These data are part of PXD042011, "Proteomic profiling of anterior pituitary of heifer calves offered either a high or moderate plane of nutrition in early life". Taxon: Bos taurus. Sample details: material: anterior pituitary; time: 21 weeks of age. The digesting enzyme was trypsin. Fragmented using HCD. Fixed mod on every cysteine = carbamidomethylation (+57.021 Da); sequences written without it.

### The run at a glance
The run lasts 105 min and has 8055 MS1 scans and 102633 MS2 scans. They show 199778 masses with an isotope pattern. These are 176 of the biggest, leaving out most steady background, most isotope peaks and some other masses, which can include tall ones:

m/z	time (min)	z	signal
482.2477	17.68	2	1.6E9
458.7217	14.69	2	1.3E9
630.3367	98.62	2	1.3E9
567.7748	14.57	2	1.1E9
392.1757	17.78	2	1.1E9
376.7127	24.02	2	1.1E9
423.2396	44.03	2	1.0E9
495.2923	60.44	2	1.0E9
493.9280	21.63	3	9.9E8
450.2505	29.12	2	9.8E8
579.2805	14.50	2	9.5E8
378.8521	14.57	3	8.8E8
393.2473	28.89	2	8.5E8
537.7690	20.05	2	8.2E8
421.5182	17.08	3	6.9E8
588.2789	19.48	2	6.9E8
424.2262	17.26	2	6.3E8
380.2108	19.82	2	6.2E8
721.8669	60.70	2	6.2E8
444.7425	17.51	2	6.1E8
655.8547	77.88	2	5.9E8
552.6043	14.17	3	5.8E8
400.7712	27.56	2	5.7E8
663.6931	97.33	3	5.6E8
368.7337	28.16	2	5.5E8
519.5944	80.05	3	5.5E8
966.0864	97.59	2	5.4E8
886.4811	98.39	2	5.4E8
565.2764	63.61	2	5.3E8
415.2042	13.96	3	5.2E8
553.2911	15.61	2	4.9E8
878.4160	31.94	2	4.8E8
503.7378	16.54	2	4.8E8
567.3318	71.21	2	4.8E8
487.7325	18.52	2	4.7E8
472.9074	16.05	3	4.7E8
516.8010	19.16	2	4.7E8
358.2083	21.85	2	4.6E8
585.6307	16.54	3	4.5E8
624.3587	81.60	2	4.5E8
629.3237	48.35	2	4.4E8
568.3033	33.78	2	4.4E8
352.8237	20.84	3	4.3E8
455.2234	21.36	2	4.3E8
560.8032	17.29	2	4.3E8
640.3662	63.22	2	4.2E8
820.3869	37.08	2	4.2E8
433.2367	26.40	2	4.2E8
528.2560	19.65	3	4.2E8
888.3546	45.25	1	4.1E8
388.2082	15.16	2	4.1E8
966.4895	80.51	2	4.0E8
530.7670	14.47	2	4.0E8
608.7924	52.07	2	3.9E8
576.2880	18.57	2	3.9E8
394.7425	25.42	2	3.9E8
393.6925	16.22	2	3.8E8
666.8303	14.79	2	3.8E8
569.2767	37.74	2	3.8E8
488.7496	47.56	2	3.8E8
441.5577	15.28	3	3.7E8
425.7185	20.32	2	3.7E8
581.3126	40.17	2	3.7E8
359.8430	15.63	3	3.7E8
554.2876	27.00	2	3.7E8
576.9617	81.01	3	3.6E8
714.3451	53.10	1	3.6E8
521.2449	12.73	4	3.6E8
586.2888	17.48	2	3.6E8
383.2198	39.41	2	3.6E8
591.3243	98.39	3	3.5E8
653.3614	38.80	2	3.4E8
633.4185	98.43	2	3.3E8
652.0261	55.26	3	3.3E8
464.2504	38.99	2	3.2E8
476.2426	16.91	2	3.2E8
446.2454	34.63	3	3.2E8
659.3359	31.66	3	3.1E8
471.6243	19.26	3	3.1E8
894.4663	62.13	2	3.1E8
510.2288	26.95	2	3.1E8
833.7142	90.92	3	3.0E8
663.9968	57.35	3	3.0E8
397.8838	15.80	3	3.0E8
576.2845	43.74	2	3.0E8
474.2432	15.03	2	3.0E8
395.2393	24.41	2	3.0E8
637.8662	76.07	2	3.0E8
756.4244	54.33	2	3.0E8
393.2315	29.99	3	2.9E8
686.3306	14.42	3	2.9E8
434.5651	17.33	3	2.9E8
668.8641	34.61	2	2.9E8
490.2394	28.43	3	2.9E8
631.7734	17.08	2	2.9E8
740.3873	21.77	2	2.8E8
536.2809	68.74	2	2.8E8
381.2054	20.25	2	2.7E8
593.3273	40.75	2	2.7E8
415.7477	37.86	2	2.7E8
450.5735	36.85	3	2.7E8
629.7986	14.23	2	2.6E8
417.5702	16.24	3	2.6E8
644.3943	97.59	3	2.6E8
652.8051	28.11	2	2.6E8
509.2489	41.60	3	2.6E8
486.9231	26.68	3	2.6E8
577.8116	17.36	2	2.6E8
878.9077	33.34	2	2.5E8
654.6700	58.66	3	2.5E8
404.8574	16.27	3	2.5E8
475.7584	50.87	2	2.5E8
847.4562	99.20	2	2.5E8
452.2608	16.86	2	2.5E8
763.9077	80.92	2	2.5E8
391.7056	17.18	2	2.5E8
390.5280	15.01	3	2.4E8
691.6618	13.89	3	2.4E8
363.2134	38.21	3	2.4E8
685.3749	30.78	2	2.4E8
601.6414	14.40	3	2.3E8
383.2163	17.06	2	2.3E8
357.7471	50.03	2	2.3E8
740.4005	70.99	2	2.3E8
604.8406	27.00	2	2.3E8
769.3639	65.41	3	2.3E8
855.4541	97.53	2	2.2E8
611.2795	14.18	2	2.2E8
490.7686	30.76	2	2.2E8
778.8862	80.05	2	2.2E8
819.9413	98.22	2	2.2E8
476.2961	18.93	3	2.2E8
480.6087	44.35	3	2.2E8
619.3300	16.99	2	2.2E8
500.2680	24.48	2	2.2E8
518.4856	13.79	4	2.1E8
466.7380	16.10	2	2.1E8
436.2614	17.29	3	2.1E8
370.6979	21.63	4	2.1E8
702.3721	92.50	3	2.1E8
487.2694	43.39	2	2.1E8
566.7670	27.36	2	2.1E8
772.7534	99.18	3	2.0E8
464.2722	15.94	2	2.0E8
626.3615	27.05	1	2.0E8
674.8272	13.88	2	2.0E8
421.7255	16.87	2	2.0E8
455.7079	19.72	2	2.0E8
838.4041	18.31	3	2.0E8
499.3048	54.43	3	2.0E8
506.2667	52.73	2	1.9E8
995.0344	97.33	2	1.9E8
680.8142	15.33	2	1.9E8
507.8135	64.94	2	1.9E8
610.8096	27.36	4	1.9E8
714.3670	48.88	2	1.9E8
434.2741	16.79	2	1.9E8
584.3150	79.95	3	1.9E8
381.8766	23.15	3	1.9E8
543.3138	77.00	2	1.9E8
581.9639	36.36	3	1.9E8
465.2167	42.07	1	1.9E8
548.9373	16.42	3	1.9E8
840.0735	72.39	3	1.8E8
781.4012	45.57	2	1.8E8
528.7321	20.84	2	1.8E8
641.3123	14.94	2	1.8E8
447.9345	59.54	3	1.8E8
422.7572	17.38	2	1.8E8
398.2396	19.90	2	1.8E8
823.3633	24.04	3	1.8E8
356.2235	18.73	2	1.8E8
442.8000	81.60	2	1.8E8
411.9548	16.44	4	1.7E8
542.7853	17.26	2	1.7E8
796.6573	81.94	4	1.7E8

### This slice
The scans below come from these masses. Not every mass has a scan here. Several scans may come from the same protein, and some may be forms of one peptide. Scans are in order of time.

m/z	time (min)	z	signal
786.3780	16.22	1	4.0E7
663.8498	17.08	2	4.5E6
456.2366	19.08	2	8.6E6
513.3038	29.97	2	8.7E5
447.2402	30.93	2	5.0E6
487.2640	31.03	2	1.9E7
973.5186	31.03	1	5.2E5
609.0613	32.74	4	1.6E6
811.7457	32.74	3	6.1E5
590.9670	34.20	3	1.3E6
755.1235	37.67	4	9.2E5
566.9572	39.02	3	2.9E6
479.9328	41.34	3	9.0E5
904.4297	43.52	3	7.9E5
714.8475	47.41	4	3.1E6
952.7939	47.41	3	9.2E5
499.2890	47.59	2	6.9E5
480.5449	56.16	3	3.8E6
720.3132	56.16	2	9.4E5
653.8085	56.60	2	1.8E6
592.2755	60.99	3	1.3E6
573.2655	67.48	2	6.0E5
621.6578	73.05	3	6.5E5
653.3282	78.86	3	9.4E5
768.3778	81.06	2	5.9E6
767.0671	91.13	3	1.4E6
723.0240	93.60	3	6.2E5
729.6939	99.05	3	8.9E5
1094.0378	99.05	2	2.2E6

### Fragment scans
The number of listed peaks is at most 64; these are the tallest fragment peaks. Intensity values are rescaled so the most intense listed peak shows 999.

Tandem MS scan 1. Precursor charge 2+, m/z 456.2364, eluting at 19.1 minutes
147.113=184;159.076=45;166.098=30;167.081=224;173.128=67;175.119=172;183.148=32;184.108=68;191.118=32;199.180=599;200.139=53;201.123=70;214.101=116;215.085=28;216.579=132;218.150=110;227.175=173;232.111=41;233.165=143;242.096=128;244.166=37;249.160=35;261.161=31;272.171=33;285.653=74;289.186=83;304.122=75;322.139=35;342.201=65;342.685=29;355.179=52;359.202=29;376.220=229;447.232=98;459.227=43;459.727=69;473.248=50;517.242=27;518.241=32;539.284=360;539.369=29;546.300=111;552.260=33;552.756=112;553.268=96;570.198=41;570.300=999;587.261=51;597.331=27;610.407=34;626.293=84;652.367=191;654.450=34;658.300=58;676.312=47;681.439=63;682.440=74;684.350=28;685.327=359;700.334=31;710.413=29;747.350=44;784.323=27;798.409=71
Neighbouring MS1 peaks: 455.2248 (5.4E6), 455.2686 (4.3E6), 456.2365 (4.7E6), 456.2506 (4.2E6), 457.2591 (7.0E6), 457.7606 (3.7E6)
Interpretation: QMIYSAAK 99%
Protein: Protein PRRC1 (PRRC1, E1BLF0)
Fragment matches: 147.113 y1; 200.139 y2-H2O; 201.123 y2-NH3; 218.150 y2; 232.111 a2; 242.096 b2-H2O; 289.186 y3; 322.139 YSA internal; 355.179 b3-H2O; 376.220 y4; 447.232 precursor-H2O^2; 518.241 b4-H2O; 539.284 y5; 652.367 y6; 676.312 b6-H2O; 747.350 b7-H2O

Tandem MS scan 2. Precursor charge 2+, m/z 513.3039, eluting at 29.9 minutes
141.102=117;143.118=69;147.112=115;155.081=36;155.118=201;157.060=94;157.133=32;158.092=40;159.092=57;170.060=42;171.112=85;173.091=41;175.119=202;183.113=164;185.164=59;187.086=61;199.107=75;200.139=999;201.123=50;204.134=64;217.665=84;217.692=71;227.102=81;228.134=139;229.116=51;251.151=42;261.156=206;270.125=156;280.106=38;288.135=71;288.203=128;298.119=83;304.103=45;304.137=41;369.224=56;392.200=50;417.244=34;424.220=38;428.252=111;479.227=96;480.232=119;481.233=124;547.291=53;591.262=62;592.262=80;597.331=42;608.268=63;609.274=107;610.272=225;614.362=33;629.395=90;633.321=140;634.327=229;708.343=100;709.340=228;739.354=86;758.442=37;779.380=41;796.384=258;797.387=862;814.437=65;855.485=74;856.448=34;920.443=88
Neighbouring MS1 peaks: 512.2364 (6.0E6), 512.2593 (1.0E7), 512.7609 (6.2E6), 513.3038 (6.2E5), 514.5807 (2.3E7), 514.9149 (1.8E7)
Interpretation: GLPELVLER 90%
Protein: NLR family pyrin domain containing 6 (NLRP6, A0ABI0P207)
Fragment matches: 143.118 a2; 158.092 y1-NH3; 171.112 b2; 175.119 y1; 417.244 y3; 428.252 y7^2; 629.395 y5; 758.442 y6; 855.485 y7

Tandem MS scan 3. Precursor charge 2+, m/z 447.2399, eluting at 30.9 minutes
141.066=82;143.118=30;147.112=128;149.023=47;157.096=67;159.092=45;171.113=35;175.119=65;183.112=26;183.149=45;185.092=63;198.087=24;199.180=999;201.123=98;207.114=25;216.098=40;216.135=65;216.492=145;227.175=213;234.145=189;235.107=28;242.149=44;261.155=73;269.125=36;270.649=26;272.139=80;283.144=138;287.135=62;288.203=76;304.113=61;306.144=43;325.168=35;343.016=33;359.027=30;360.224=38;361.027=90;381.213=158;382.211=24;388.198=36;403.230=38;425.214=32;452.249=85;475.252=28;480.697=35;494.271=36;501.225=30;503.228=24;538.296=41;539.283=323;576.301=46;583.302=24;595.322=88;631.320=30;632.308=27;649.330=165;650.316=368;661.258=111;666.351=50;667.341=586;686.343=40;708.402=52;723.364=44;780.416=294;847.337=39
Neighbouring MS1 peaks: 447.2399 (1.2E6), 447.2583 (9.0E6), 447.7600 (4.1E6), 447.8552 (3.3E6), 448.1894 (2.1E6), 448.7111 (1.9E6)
Interpretation: LGFTDVNK 90%
Protein: Transmembrane 9 superfamily member 4 (TM9SF4, A5D7E2)
Fragment matches: 143.118 a2; 147.112 y1; 171.113 b2; 261.155 y2; 360.224 y3; 475.252 y4; 576.301 y5; 723.364 y6

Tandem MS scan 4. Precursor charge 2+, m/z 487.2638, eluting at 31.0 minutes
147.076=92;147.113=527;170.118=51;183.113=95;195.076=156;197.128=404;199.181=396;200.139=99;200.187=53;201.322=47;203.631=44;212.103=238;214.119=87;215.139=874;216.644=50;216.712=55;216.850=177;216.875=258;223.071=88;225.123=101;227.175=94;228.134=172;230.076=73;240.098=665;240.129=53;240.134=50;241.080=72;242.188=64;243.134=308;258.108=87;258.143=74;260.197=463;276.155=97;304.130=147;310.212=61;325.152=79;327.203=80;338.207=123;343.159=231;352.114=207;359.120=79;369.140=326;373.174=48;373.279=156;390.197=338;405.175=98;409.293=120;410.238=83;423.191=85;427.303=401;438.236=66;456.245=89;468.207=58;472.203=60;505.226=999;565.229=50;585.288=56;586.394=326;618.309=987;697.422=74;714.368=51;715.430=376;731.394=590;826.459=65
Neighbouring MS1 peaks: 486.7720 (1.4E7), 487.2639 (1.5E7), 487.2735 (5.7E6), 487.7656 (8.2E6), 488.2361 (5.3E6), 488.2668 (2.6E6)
Interpretation: ELLIDNEK 99%
Protein: Fibrinogen alpha chain (FGA, P02672)
Fragment matches: 147.113 y1; 199.181 LL-CO internal; 215.139 a2; 225.123 b2-H2O; 227.175 LL internal; 230.076 DN internal; 243.134 b2; 258.143 y2-H2O; 276.155 y2; 338.207 b3-H2O; 343.159 IDN internal; 359.120 DNE internal; 373.174 y3-NH3; 390.197 y3; 456.245 LIDN internal; 472.203 IDNE internal; 505.226 y4; 618.309 y5; 714.368 y6-NH3; 731.394 y6; 826.459 y7-H2O

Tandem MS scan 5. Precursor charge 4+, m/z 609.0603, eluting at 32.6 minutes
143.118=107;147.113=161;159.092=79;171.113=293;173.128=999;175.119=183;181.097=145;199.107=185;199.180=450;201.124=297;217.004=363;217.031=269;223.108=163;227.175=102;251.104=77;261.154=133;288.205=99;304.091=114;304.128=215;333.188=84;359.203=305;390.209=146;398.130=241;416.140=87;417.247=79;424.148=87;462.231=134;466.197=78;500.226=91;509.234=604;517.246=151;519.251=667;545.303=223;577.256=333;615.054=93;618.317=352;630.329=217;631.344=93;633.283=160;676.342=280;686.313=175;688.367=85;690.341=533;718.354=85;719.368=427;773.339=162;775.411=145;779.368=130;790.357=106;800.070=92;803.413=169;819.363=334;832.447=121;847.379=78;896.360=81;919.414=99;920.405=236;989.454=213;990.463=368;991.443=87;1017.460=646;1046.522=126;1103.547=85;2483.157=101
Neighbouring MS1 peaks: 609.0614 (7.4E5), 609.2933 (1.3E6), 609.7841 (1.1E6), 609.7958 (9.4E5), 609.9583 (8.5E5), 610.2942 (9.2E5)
Interpretation: KCEVLCGQSNKPVTLTVEQSR 99%
Protein: Transmembrane 9 superfamily member 4 (TM9SF4, A5D7E2)
Fragment matches: 175.119 y1; 390.209 y3; 517.246 b4; 519.251 y4; 618.317 y5; 630.329 b5; 719.368 y6; 773.339 b6-NH3; 790.357 b6; 832.447 y7; 847.379 b7
Looks chimeric with: SLPTWENENK (2+), giving 147.113 y1; 201.124 b2; 261.154 y2; 633.283 y5; 819.363 y6; 920.405 y7; 1017.460 y8

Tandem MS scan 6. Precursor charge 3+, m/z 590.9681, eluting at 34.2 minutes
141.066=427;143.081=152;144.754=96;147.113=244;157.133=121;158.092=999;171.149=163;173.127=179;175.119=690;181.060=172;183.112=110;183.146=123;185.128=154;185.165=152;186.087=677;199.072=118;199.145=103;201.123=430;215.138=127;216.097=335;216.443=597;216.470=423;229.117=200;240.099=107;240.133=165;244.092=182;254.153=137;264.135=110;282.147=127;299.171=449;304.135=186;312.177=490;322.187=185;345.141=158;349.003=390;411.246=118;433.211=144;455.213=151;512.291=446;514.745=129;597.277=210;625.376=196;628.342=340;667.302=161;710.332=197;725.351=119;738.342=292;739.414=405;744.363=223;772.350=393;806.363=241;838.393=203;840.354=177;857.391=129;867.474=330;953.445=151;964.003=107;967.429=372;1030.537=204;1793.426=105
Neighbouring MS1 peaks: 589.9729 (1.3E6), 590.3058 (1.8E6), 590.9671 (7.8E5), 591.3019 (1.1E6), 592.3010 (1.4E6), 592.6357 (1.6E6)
Interpretation: NALAAGDQYQNITVHR 99%
Protein: X-ray repair cross-complementing protein 5 (XRCC5, A0AAA9T9H6)
Fragment matches: 158.092 a2; 175.119 y1; 186.087 b2; 244.092 AGD internal; 282.147 b3-NH3; 299.171 b3; 312.177 y2; 411.246 y3; 512.291 y4; 625.376 y5; 739.414 y6; 867.474 y7; 1030.537 y8

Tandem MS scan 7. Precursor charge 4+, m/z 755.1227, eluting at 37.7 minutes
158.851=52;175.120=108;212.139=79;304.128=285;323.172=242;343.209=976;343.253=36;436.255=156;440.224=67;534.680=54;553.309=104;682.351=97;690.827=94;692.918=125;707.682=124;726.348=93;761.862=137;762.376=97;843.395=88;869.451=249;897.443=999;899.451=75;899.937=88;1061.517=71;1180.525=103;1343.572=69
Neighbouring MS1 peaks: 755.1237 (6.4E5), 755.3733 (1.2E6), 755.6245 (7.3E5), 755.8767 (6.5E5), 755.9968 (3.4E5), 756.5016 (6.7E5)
Interpretation: IRGPEESQPPQLYAAGEGEEPAPRDPAR 90%
Protein: Exosome complex component MTR3 (EXOSC6, A8E4R4)
Fragment matches: 175.120 y1; 323.172 QPP internal; 343.209 y3; 436.255 PPQL internal; 440.224 y4-H2O; 553.309 b5; 682.351 b6; 690.827 y13^2; 707.682 y20^3; 726.348 y14^2; 761.862 y15^2; 843.395 y16^2; 869.451 a8; 897.443 b8; 899.937 y17^2

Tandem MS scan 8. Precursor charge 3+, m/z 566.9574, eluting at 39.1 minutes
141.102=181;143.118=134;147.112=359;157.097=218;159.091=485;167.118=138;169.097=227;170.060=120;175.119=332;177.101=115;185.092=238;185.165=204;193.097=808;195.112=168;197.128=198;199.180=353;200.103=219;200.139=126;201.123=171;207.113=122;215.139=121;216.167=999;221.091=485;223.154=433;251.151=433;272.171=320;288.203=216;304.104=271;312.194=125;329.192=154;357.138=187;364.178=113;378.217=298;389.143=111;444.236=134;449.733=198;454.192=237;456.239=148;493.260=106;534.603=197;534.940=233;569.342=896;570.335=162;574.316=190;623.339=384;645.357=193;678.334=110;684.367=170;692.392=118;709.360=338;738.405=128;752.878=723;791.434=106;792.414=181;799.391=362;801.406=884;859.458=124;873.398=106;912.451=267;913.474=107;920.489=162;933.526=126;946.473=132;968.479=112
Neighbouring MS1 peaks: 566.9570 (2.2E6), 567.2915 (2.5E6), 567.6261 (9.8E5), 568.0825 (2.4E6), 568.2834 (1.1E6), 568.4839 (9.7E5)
Interpretation: PPSGDFLTEGGGVRGPR 99%
Protein: Fibrinogen alpha chain (FGA, P02672)
Fragment matches: 167.118 a2; 175.119 y1; 177.101 b2-H2O; 195.112 b2; 272.171 y2; 329.192 y3; 357.138 PSGD internal; 378.217 y8^2; 454.192 b5; 493.260 y10^2; 534.603 y16^3; 534.940 y16^3 13C; 623.339 y12^2; 709.360 y14^2; 738.405 y8-NH3; 752.878 y15^2; 801.406 y16^2

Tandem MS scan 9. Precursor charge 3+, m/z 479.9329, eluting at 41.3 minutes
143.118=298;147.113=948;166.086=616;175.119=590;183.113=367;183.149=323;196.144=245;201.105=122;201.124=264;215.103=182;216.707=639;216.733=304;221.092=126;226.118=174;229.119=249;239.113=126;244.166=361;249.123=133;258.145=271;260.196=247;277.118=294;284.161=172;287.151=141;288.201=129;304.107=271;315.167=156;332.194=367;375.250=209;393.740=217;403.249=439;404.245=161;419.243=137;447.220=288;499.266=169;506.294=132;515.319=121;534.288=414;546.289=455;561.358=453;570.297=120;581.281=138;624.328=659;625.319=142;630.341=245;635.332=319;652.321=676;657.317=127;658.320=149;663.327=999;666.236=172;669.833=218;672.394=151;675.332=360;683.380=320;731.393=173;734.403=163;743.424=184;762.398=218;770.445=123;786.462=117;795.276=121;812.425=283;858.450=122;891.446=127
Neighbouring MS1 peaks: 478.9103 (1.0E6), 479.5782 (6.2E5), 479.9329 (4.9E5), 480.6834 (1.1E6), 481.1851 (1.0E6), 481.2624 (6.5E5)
Interpretation: FRYGGAPQSLTLK 90%
Protein: AP-2 complex subunit alpha (AP2A1, A0A3Q1LVF9)
Fragment matches: 147.113 y1; 260.196 y2; 287.151 b2-NH3; 393.740 y7^2; 561.358 y5; 581.281 b5; 624.328 a6; 652.321 b6; 672.394 y6-NH3; 786.462 y7
Looks chimeric with: RFVMEVEVDGQK (3+), giving 332.194 y3; 447.220 y4; 534.288 b4; 546.289 y5; 663.327 b5; 675.332 y6; 762.398 b6

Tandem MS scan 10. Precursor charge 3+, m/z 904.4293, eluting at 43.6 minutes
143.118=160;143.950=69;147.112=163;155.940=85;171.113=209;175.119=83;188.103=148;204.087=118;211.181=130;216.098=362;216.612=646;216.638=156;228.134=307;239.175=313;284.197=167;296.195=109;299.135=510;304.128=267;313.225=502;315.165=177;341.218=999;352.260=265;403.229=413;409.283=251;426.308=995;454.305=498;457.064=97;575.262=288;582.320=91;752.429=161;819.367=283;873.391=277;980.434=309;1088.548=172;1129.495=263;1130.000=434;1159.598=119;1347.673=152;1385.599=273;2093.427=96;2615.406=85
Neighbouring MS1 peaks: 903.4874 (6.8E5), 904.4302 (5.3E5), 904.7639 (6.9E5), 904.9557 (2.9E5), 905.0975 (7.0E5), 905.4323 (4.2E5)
Interpretation: not identified

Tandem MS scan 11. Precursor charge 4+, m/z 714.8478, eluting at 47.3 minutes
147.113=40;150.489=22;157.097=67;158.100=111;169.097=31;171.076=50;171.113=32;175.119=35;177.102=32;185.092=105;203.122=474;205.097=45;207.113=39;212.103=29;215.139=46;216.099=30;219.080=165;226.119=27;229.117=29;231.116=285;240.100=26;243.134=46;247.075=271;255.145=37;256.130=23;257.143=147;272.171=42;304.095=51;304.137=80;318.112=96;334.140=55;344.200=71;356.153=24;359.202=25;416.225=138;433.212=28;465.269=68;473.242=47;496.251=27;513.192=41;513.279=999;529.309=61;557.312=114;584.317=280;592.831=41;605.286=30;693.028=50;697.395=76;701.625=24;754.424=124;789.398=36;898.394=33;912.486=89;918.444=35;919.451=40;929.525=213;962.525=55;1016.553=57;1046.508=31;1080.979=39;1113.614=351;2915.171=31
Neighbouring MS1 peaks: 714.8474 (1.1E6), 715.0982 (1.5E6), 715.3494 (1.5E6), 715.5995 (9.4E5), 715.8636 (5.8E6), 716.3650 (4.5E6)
Interpretation: MVLETFGGDGHARGDSVSQGTGLAPGSPR 90%
Protein: Fibrinogen alpha chain (FGA, P02672)
Fragment matches: 157.097 SP-CO internal; 169.097 AP internal; 171.113 GL internal; 175.119 y1; 177.102 FG-CO internal; 185.092 SP internal; 203.122 a2; 205.097 FG internal; 215.139 LE-CO internal; 216.099 SQ internal; 226.119 APG internal; 231.116 b2; 243.134 LE internal; 255.145 y2-NH3; 257.143 y5^2; 272.171 y2; 344.200 b3; 359.202 y3; 416.225 y4; 473.242 b4; 496.251 y5-NH3; 513.279 y5; 584.317 y6; 697.395 y7; 754.424 y8; 912.486 y10

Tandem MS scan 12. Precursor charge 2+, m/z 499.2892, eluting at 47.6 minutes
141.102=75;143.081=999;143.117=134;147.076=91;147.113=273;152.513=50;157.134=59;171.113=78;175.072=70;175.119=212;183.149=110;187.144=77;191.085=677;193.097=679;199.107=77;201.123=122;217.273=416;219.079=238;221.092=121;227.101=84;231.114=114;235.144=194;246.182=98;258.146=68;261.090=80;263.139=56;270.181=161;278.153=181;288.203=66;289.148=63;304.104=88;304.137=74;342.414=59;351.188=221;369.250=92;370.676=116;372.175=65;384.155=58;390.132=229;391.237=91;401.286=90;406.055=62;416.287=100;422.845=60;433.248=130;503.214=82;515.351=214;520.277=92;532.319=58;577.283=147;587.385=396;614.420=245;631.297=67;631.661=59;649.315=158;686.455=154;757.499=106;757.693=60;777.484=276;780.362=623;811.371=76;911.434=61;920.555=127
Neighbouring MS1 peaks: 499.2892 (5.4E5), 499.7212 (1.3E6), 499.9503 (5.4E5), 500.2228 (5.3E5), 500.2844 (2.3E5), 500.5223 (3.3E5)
Interpretation: GYYVVAVVK 99%
Protein: Inhibitor of carbonic anhydrase (INHCA, A0A3Q1MUV9)
Fragment matches: 147.113 y1; 193.097 a2; 221.092 b2; 246.182 y2; 270.181 VVA internal; 369.250 VVAV internal; 384.155 b3; 416.287 y4; 515.351 y5; 614.420 y6; 777.484 y7

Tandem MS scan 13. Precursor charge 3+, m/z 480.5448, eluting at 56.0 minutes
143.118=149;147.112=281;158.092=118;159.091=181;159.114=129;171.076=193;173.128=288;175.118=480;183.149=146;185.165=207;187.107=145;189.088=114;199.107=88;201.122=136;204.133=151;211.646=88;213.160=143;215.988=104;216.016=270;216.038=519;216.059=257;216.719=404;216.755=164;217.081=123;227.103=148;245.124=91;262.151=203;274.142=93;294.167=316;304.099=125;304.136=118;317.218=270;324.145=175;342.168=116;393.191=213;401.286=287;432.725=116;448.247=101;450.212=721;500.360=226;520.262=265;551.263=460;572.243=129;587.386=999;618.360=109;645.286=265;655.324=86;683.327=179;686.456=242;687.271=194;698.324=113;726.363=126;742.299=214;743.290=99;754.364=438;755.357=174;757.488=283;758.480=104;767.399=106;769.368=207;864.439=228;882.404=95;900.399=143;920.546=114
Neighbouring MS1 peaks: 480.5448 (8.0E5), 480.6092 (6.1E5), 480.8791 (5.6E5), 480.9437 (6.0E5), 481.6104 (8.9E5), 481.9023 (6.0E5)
Interpretation: TDWHMAFTGMSR 99%
Protein: Protein PRRC1 (PRRC1, E1BLF0)
Fragment matches: 158.092 y1-NH3; 159.091 immonium W; 175.118 y1; 189.088 a2; 217.081 b2; 245.124 y2-NH3; 262.151 y2; 393.191 y3; 450.212 y4; 551.263 y5; 698.324 y6; 742.299 b6; 769.368 y7; 882.404 y8-H2O; 900.399 y8
Looks chimeric with: RHPEYAVSVLLR (3+), giving 294.167 b2; 401.286 y3; 520.262 b4; 587.386 y5; 683.327 b5; 686.456 y6; 754.364 b6; 757.488 y7

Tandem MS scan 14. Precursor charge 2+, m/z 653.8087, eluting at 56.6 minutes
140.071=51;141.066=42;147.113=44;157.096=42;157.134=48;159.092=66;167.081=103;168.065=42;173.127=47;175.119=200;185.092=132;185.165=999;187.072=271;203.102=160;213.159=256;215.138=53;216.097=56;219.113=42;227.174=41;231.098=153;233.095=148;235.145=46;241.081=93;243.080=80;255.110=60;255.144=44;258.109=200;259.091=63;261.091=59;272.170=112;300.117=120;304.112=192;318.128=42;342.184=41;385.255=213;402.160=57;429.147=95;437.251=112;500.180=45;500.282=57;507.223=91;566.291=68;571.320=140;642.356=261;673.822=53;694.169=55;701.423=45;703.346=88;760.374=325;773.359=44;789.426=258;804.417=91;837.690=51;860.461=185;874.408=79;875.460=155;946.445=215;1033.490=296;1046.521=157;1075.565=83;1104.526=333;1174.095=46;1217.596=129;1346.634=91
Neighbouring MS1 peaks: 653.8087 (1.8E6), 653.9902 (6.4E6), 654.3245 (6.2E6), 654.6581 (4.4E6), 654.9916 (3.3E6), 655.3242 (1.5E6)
Interpretation: EMGEAFAADIPR 99%
Protein: AP-2 complex subunit alpha (AP2A1, A0A3Q1LVF9)
Fragment matches: 175.119 y1; 233.095 a2; 243.080 b2-H2O; 255.144 y2-NH3; 258.109 GEA internal; 261.091 b2; 272.170 y2; 385.255 y3; 429.147 b4-H2O; 500.180 b5-H2O; 500.282 y4; 571.320 y5; 642.356 y6; 789.426 y7; 860.461 y8; 1046.521 y10
Looks chimeric with: LVGSQEELASWGHEYVR (3+), giving 213.159 b2; 437.251 y3; 566.291 y4; 703.346 y5; 760.374 y6; 946.445 y7; 1033.490 y8; 1104.526 y9; 1217.596 y10

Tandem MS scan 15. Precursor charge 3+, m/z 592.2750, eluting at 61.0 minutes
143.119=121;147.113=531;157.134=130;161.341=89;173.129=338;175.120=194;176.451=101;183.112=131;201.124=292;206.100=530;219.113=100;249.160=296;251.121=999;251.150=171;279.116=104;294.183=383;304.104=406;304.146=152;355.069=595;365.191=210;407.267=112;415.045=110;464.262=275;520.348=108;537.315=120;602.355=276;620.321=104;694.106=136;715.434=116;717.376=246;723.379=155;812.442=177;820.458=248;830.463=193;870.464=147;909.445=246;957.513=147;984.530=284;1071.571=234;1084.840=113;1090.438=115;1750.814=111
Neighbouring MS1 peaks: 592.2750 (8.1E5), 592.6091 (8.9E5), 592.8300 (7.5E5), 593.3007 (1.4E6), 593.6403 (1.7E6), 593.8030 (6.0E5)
Interpretation: MFDSSSYHGQDLLFK 99%
Protein: Melanotransferrin (MELTF, E1BG25)
Fragment matches: 147.113 y1; 251.121 a2; 279.116 b2; 294.183 y2; 407.267 y3; 520.348 y4; 820.458 y7; 957.513 y8
Looks chimeric with: ISGPDLDLNLK (2+), giving 201.124 b2; 715.434 y6; 830.463 y7; 984.530 y9; 1071.571 y10

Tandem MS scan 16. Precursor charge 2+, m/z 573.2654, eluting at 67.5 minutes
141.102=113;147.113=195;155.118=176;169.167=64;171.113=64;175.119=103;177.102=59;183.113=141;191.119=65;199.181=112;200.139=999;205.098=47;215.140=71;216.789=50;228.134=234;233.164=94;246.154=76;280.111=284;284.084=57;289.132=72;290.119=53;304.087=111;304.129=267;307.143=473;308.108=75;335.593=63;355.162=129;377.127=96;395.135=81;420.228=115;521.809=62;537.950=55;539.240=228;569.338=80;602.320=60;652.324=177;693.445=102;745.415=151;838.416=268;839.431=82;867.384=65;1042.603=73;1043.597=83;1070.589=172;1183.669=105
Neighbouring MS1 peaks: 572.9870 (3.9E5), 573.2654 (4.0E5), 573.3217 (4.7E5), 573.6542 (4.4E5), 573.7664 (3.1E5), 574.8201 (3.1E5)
Interpretation: CFSVLGFCR 99%
Protein: X-ray repair cross-complementing protein 5 (XRCC5, A0AAA9T9H6)
Fragment matches: 175.119 y1; 280.111 a2; 308.108 b2; 377.127 b3-H2O; 395.135 b3; 539.240 y4; 652.324 y5; 838.416 y7

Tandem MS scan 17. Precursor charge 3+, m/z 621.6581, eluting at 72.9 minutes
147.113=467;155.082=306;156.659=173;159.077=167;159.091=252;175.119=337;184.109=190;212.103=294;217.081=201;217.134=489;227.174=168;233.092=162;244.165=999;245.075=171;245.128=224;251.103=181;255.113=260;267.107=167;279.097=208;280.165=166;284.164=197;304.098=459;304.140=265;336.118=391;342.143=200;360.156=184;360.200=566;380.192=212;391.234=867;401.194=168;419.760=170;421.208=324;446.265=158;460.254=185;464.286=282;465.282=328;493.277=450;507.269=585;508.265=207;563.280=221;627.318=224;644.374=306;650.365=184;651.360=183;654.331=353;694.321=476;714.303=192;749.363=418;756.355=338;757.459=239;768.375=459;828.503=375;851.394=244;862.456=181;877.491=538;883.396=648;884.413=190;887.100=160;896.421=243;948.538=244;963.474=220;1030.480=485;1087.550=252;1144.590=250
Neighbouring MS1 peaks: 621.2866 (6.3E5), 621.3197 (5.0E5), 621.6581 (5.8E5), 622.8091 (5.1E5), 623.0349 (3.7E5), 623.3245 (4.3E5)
Interpretation: IGRGQDEASAGGLWGFIK selected as M+1 90%
Protein: Protein PRRC1 (PRRC1, E1BLF0)
Fragment matches: 147.113 y1; 159.091 immonium W; 184.109 b4-NH3^2; 464.286 y4; 627.318 b6; 650.365 y5; 756.355 b7; 768.375 y15^2; 877.491 y8; 896.421 b9-H2O; 948.538 y9

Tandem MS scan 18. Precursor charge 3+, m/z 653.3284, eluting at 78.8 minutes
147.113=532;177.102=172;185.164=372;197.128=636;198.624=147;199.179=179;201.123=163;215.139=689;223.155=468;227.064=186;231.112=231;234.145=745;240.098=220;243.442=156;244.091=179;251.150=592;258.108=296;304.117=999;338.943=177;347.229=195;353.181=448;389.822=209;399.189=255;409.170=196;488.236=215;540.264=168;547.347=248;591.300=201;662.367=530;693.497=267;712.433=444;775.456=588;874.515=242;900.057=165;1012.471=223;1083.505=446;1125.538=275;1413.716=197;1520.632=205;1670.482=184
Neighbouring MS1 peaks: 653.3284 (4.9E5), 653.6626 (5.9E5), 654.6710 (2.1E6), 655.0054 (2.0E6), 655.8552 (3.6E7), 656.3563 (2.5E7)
Interpretation: HLMRPDFDLLEDIESK 90%
Protein: X-ray repair cross-complementing protein 5 (XRCC5, A0AAA9T9H6)
Fragment matches: 147.113 y1; 223.155 a2; 234.145 y2; 251.150 b2; 591.300 y5; 1012.471 b8; 1125.538 b9

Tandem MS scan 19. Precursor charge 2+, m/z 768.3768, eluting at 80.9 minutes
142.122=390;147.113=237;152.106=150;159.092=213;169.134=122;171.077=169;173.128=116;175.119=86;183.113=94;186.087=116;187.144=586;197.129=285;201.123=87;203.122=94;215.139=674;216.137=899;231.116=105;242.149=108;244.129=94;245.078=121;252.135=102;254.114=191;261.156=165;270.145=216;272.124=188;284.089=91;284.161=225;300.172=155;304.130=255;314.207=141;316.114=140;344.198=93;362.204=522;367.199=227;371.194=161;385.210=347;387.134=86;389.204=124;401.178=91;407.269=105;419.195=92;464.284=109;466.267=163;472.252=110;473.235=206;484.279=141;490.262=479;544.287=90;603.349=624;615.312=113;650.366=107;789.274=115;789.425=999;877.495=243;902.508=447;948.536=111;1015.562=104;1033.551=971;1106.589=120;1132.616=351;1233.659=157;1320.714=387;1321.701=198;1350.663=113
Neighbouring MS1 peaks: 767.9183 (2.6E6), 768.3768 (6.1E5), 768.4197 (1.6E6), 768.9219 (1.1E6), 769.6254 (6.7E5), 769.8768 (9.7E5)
Interpretation: GQDEASAGGLWGFIK 90%
Protein: Protein PRRC1 (PRRC1, E1BLF0)
Fragment matches: 147.113 y1; 159.092 immonium W; 186.087 b2; 284.089 b3-NH3; 407.269 y3; 464.284 y4; 650.366 y5; 877.495 y8; 948.536 y9; 1106.589 y11; 1350.663 y13
Looks chimeric with: LTSTVMLWLQTNK (2+), giving 215.139 b2; 261.156 y2; 362.204 y3; 490.262 y4; 603.349 y5; 789.425 y6; 902.508 y7; 1033.551 y8; 1132.616 y9; 1233.659 y10

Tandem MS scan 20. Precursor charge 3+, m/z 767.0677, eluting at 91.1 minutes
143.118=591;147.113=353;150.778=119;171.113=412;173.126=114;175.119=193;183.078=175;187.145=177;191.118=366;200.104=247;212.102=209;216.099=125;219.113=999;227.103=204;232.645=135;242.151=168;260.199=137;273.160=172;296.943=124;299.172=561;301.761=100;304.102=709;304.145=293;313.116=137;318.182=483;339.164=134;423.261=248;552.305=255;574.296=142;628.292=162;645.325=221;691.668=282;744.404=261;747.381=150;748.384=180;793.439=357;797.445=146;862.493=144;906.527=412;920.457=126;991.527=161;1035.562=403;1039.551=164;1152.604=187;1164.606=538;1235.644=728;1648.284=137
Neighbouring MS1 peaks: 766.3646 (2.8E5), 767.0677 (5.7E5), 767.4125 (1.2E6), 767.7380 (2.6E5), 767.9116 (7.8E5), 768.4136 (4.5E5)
Interpretation: FAVAQMSALLDSAHLVASSPQR 90%
Protein: AP-3 complex subunit delta-1 (AP3D1, Q865S1)
Fragment matches: 175.119 y1; 191.118 a2; 219.113 b2; 242.151 AVA internal; 318.182 b3; 574.296 y5; 645.325 y6; 744.404 y7; 991.527 y19^2; 1152.604 y11
Looks chimeric with: GIQAEEILQEYLK (2+), giving 147.113 y1; 171.113 b2; 260.199 y2; 299.172 b3; 423.261 y3; 552.305 y4; 628.292 b6; 906.527 y7

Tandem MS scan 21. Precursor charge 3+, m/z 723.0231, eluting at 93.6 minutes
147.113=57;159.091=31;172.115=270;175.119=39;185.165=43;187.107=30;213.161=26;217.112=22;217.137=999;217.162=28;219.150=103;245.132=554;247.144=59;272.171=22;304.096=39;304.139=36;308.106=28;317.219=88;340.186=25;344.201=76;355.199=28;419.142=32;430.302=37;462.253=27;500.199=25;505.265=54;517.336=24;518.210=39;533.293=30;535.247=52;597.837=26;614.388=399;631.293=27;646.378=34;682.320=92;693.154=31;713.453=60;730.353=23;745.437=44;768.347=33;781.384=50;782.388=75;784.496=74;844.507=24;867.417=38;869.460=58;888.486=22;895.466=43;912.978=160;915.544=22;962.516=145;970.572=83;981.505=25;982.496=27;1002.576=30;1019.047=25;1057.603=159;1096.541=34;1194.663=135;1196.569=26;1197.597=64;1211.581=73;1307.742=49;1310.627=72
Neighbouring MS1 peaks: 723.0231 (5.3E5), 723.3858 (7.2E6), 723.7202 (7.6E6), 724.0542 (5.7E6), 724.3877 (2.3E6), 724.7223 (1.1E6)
Interpretation: FCALNWEDQSAVVLATVDK selected as M+1 90%
Protein: Regucalcin (RGN, Q9TTJ5)
Fragment matches: 147.113 y1; 159.091 immonium W; 308.106 b2; 462.253 y4; 533.293 y5; 646.378 y6; 745.437 y7; 844.507 y8; 915.544 y9; 1002.576 y10

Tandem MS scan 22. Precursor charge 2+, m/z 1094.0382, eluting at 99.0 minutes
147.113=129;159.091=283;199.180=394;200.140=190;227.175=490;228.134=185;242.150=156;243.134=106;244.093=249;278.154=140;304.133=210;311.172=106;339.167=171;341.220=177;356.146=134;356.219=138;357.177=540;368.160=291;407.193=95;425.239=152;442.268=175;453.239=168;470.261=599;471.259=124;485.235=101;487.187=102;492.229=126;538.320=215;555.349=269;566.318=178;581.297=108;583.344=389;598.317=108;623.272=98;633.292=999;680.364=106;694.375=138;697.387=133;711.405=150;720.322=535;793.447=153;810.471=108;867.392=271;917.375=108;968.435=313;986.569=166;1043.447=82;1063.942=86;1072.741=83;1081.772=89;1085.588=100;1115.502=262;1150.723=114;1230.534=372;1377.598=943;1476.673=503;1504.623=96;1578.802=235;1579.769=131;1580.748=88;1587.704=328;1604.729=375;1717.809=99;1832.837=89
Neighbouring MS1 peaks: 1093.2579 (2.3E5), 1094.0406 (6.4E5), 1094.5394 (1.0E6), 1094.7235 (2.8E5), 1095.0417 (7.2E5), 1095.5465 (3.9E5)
Interpretation: ILENIQVFDFTFSPEEMK 99%
Protein: Aldo-keto reductase family 1 member A1 (AKR1A1, Q3ZCJ2)
Fragment matches: 147.113 y1; 199.180 a2; 200.140 NI-CO internal; 227.175 b2; 228.134 NI internal; 242.150 IQ internal; 243.134 LE internal; 244.093 EN internal; 278.154 y2; 339.167 LEN-H2O internal; 341.220 IQV internal; 356.146 PEE internal; 356.219 b3; 357.177 LEN internal; 407.193 y3; 442.268 a4; 453.239 b4-NH3; 470.261 b4; 485.235 ENIQ internal; 487.187 PEEM internal; 555.349 a5; 566.318 b5-NH3; 583.344 b5; 633.292 y5; 694.375 b6-NH3; 711.405 b6; 720.322 y6; 793.447 b7-NH3; 810.471 b7; 867.392 y7; 968.435 y8; 1115.502 y9; 1230.534 y10; 1377.598 y11; 1476.673 y12; 1587.704 y13-NH3; 1604.729 y13; 1717.809 y14

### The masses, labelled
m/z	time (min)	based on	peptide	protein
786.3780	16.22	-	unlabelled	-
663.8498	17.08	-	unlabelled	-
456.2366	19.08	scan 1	QMIYSAAK	PRRC1
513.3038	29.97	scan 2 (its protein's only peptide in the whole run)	GLPELVLER	NLRP6 (rests on one peptide)
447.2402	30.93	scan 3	LGFTDVNK	TM9SF4
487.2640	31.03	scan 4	ELLIDNEK	FGA
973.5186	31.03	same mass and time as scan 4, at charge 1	ELLIDNEK	FGA
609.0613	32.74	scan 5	KCEVLCGQSNKPVTLTVEQSR	TM9SF4
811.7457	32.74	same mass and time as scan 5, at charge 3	KCEVLCGQSNKPVTLTVEQSR	TM9SF4
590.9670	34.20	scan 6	NALAAGDQYQNITVHR	XRCC5
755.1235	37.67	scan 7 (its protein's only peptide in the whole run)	IRGPEESQPPQLYAAGEGEEPAPRDPAR	EXOSC6 (rests on one peptide)
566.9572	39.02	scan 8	PPSGDFLTEGGGVRGPR	FGA
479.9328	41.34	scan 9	FRYGGAPQSLTLK	AP2A1
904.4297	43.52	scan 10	unlabelled	-
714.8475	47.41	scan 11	MVLETFGGDGHARGDSVSQGTGLAPGSPR	FGA
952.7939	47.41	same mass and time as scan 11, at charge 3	MVLETFGGDGHARGDSVSQGTGLAPGSPR	FGA
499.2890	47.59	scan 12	GYYVVAVVK	INHCA
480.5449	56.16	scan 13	TDWHMAFTGMSR	PRRC1
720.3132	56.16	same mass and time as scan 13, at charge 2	TDWHMAFTGMSR	PRRC1
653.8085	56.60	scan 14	EMGEAFAADIPR	AP2A1
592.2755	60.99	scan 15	MFDSSSYHGQDLLFK	MELTF
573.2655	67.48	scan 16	CFSVLGFCR	XRCC5
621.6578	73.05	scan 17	IGRGQDEASAGGLWGFIK selected as M+1	PRRC1
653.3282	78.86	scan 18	HLMRPDFDLLEDIESK	XRCC5
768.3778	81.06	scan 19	GQDEASAGGLWGFIK	PRRC1
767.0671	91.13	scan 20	FAVAQMSALLDSAHLVASSPQR	AP3D1
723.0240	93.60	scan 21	FCALNWEDQSAVVLATVDK selected as M+1	RGN
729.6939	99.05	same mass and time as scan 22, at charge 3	ILENIQVFDFTFSPEEMK	AKR1A1
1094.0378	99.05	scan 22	ILENIQVFDFTFSPEEMK	AKR1A1

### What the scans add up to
- Scans 1, 13, 17 and 19: 4 peptides of Protein PRRC1 (PRRC1, E1BLF0). These scans cover residues 199-216, 408-419 and 421-428 of its 443 residues.
- Scans 3 and 5: 2 peptides of Transmembrane 9 superfamily member 4 (TM9SF4, A5D7E2). These scans cover residues 99-119 and 169-176 of its 642 residues.
- Scans 4, 8 and 11: 3 peptides of Fibrinogen alpha chain (FGA, P02672). These scans cover residues 25-41, 262-290 and 435-442 of its 615 residues.
- Scans 6, 16 and 18: 3 peptides of X-ray repair cross-complementing protein 5 (XRCC5, A0AAA9T9H6). These scans cover residues 66-97 and 339-347 of its 783 residues.
- Scans 9 and 14: 2 peptides of AP-2 complex subunit alpha (AP2A1, A0A3Q1LVF9). These scans cover residues 171-182 and 836-848 of its 969 residues.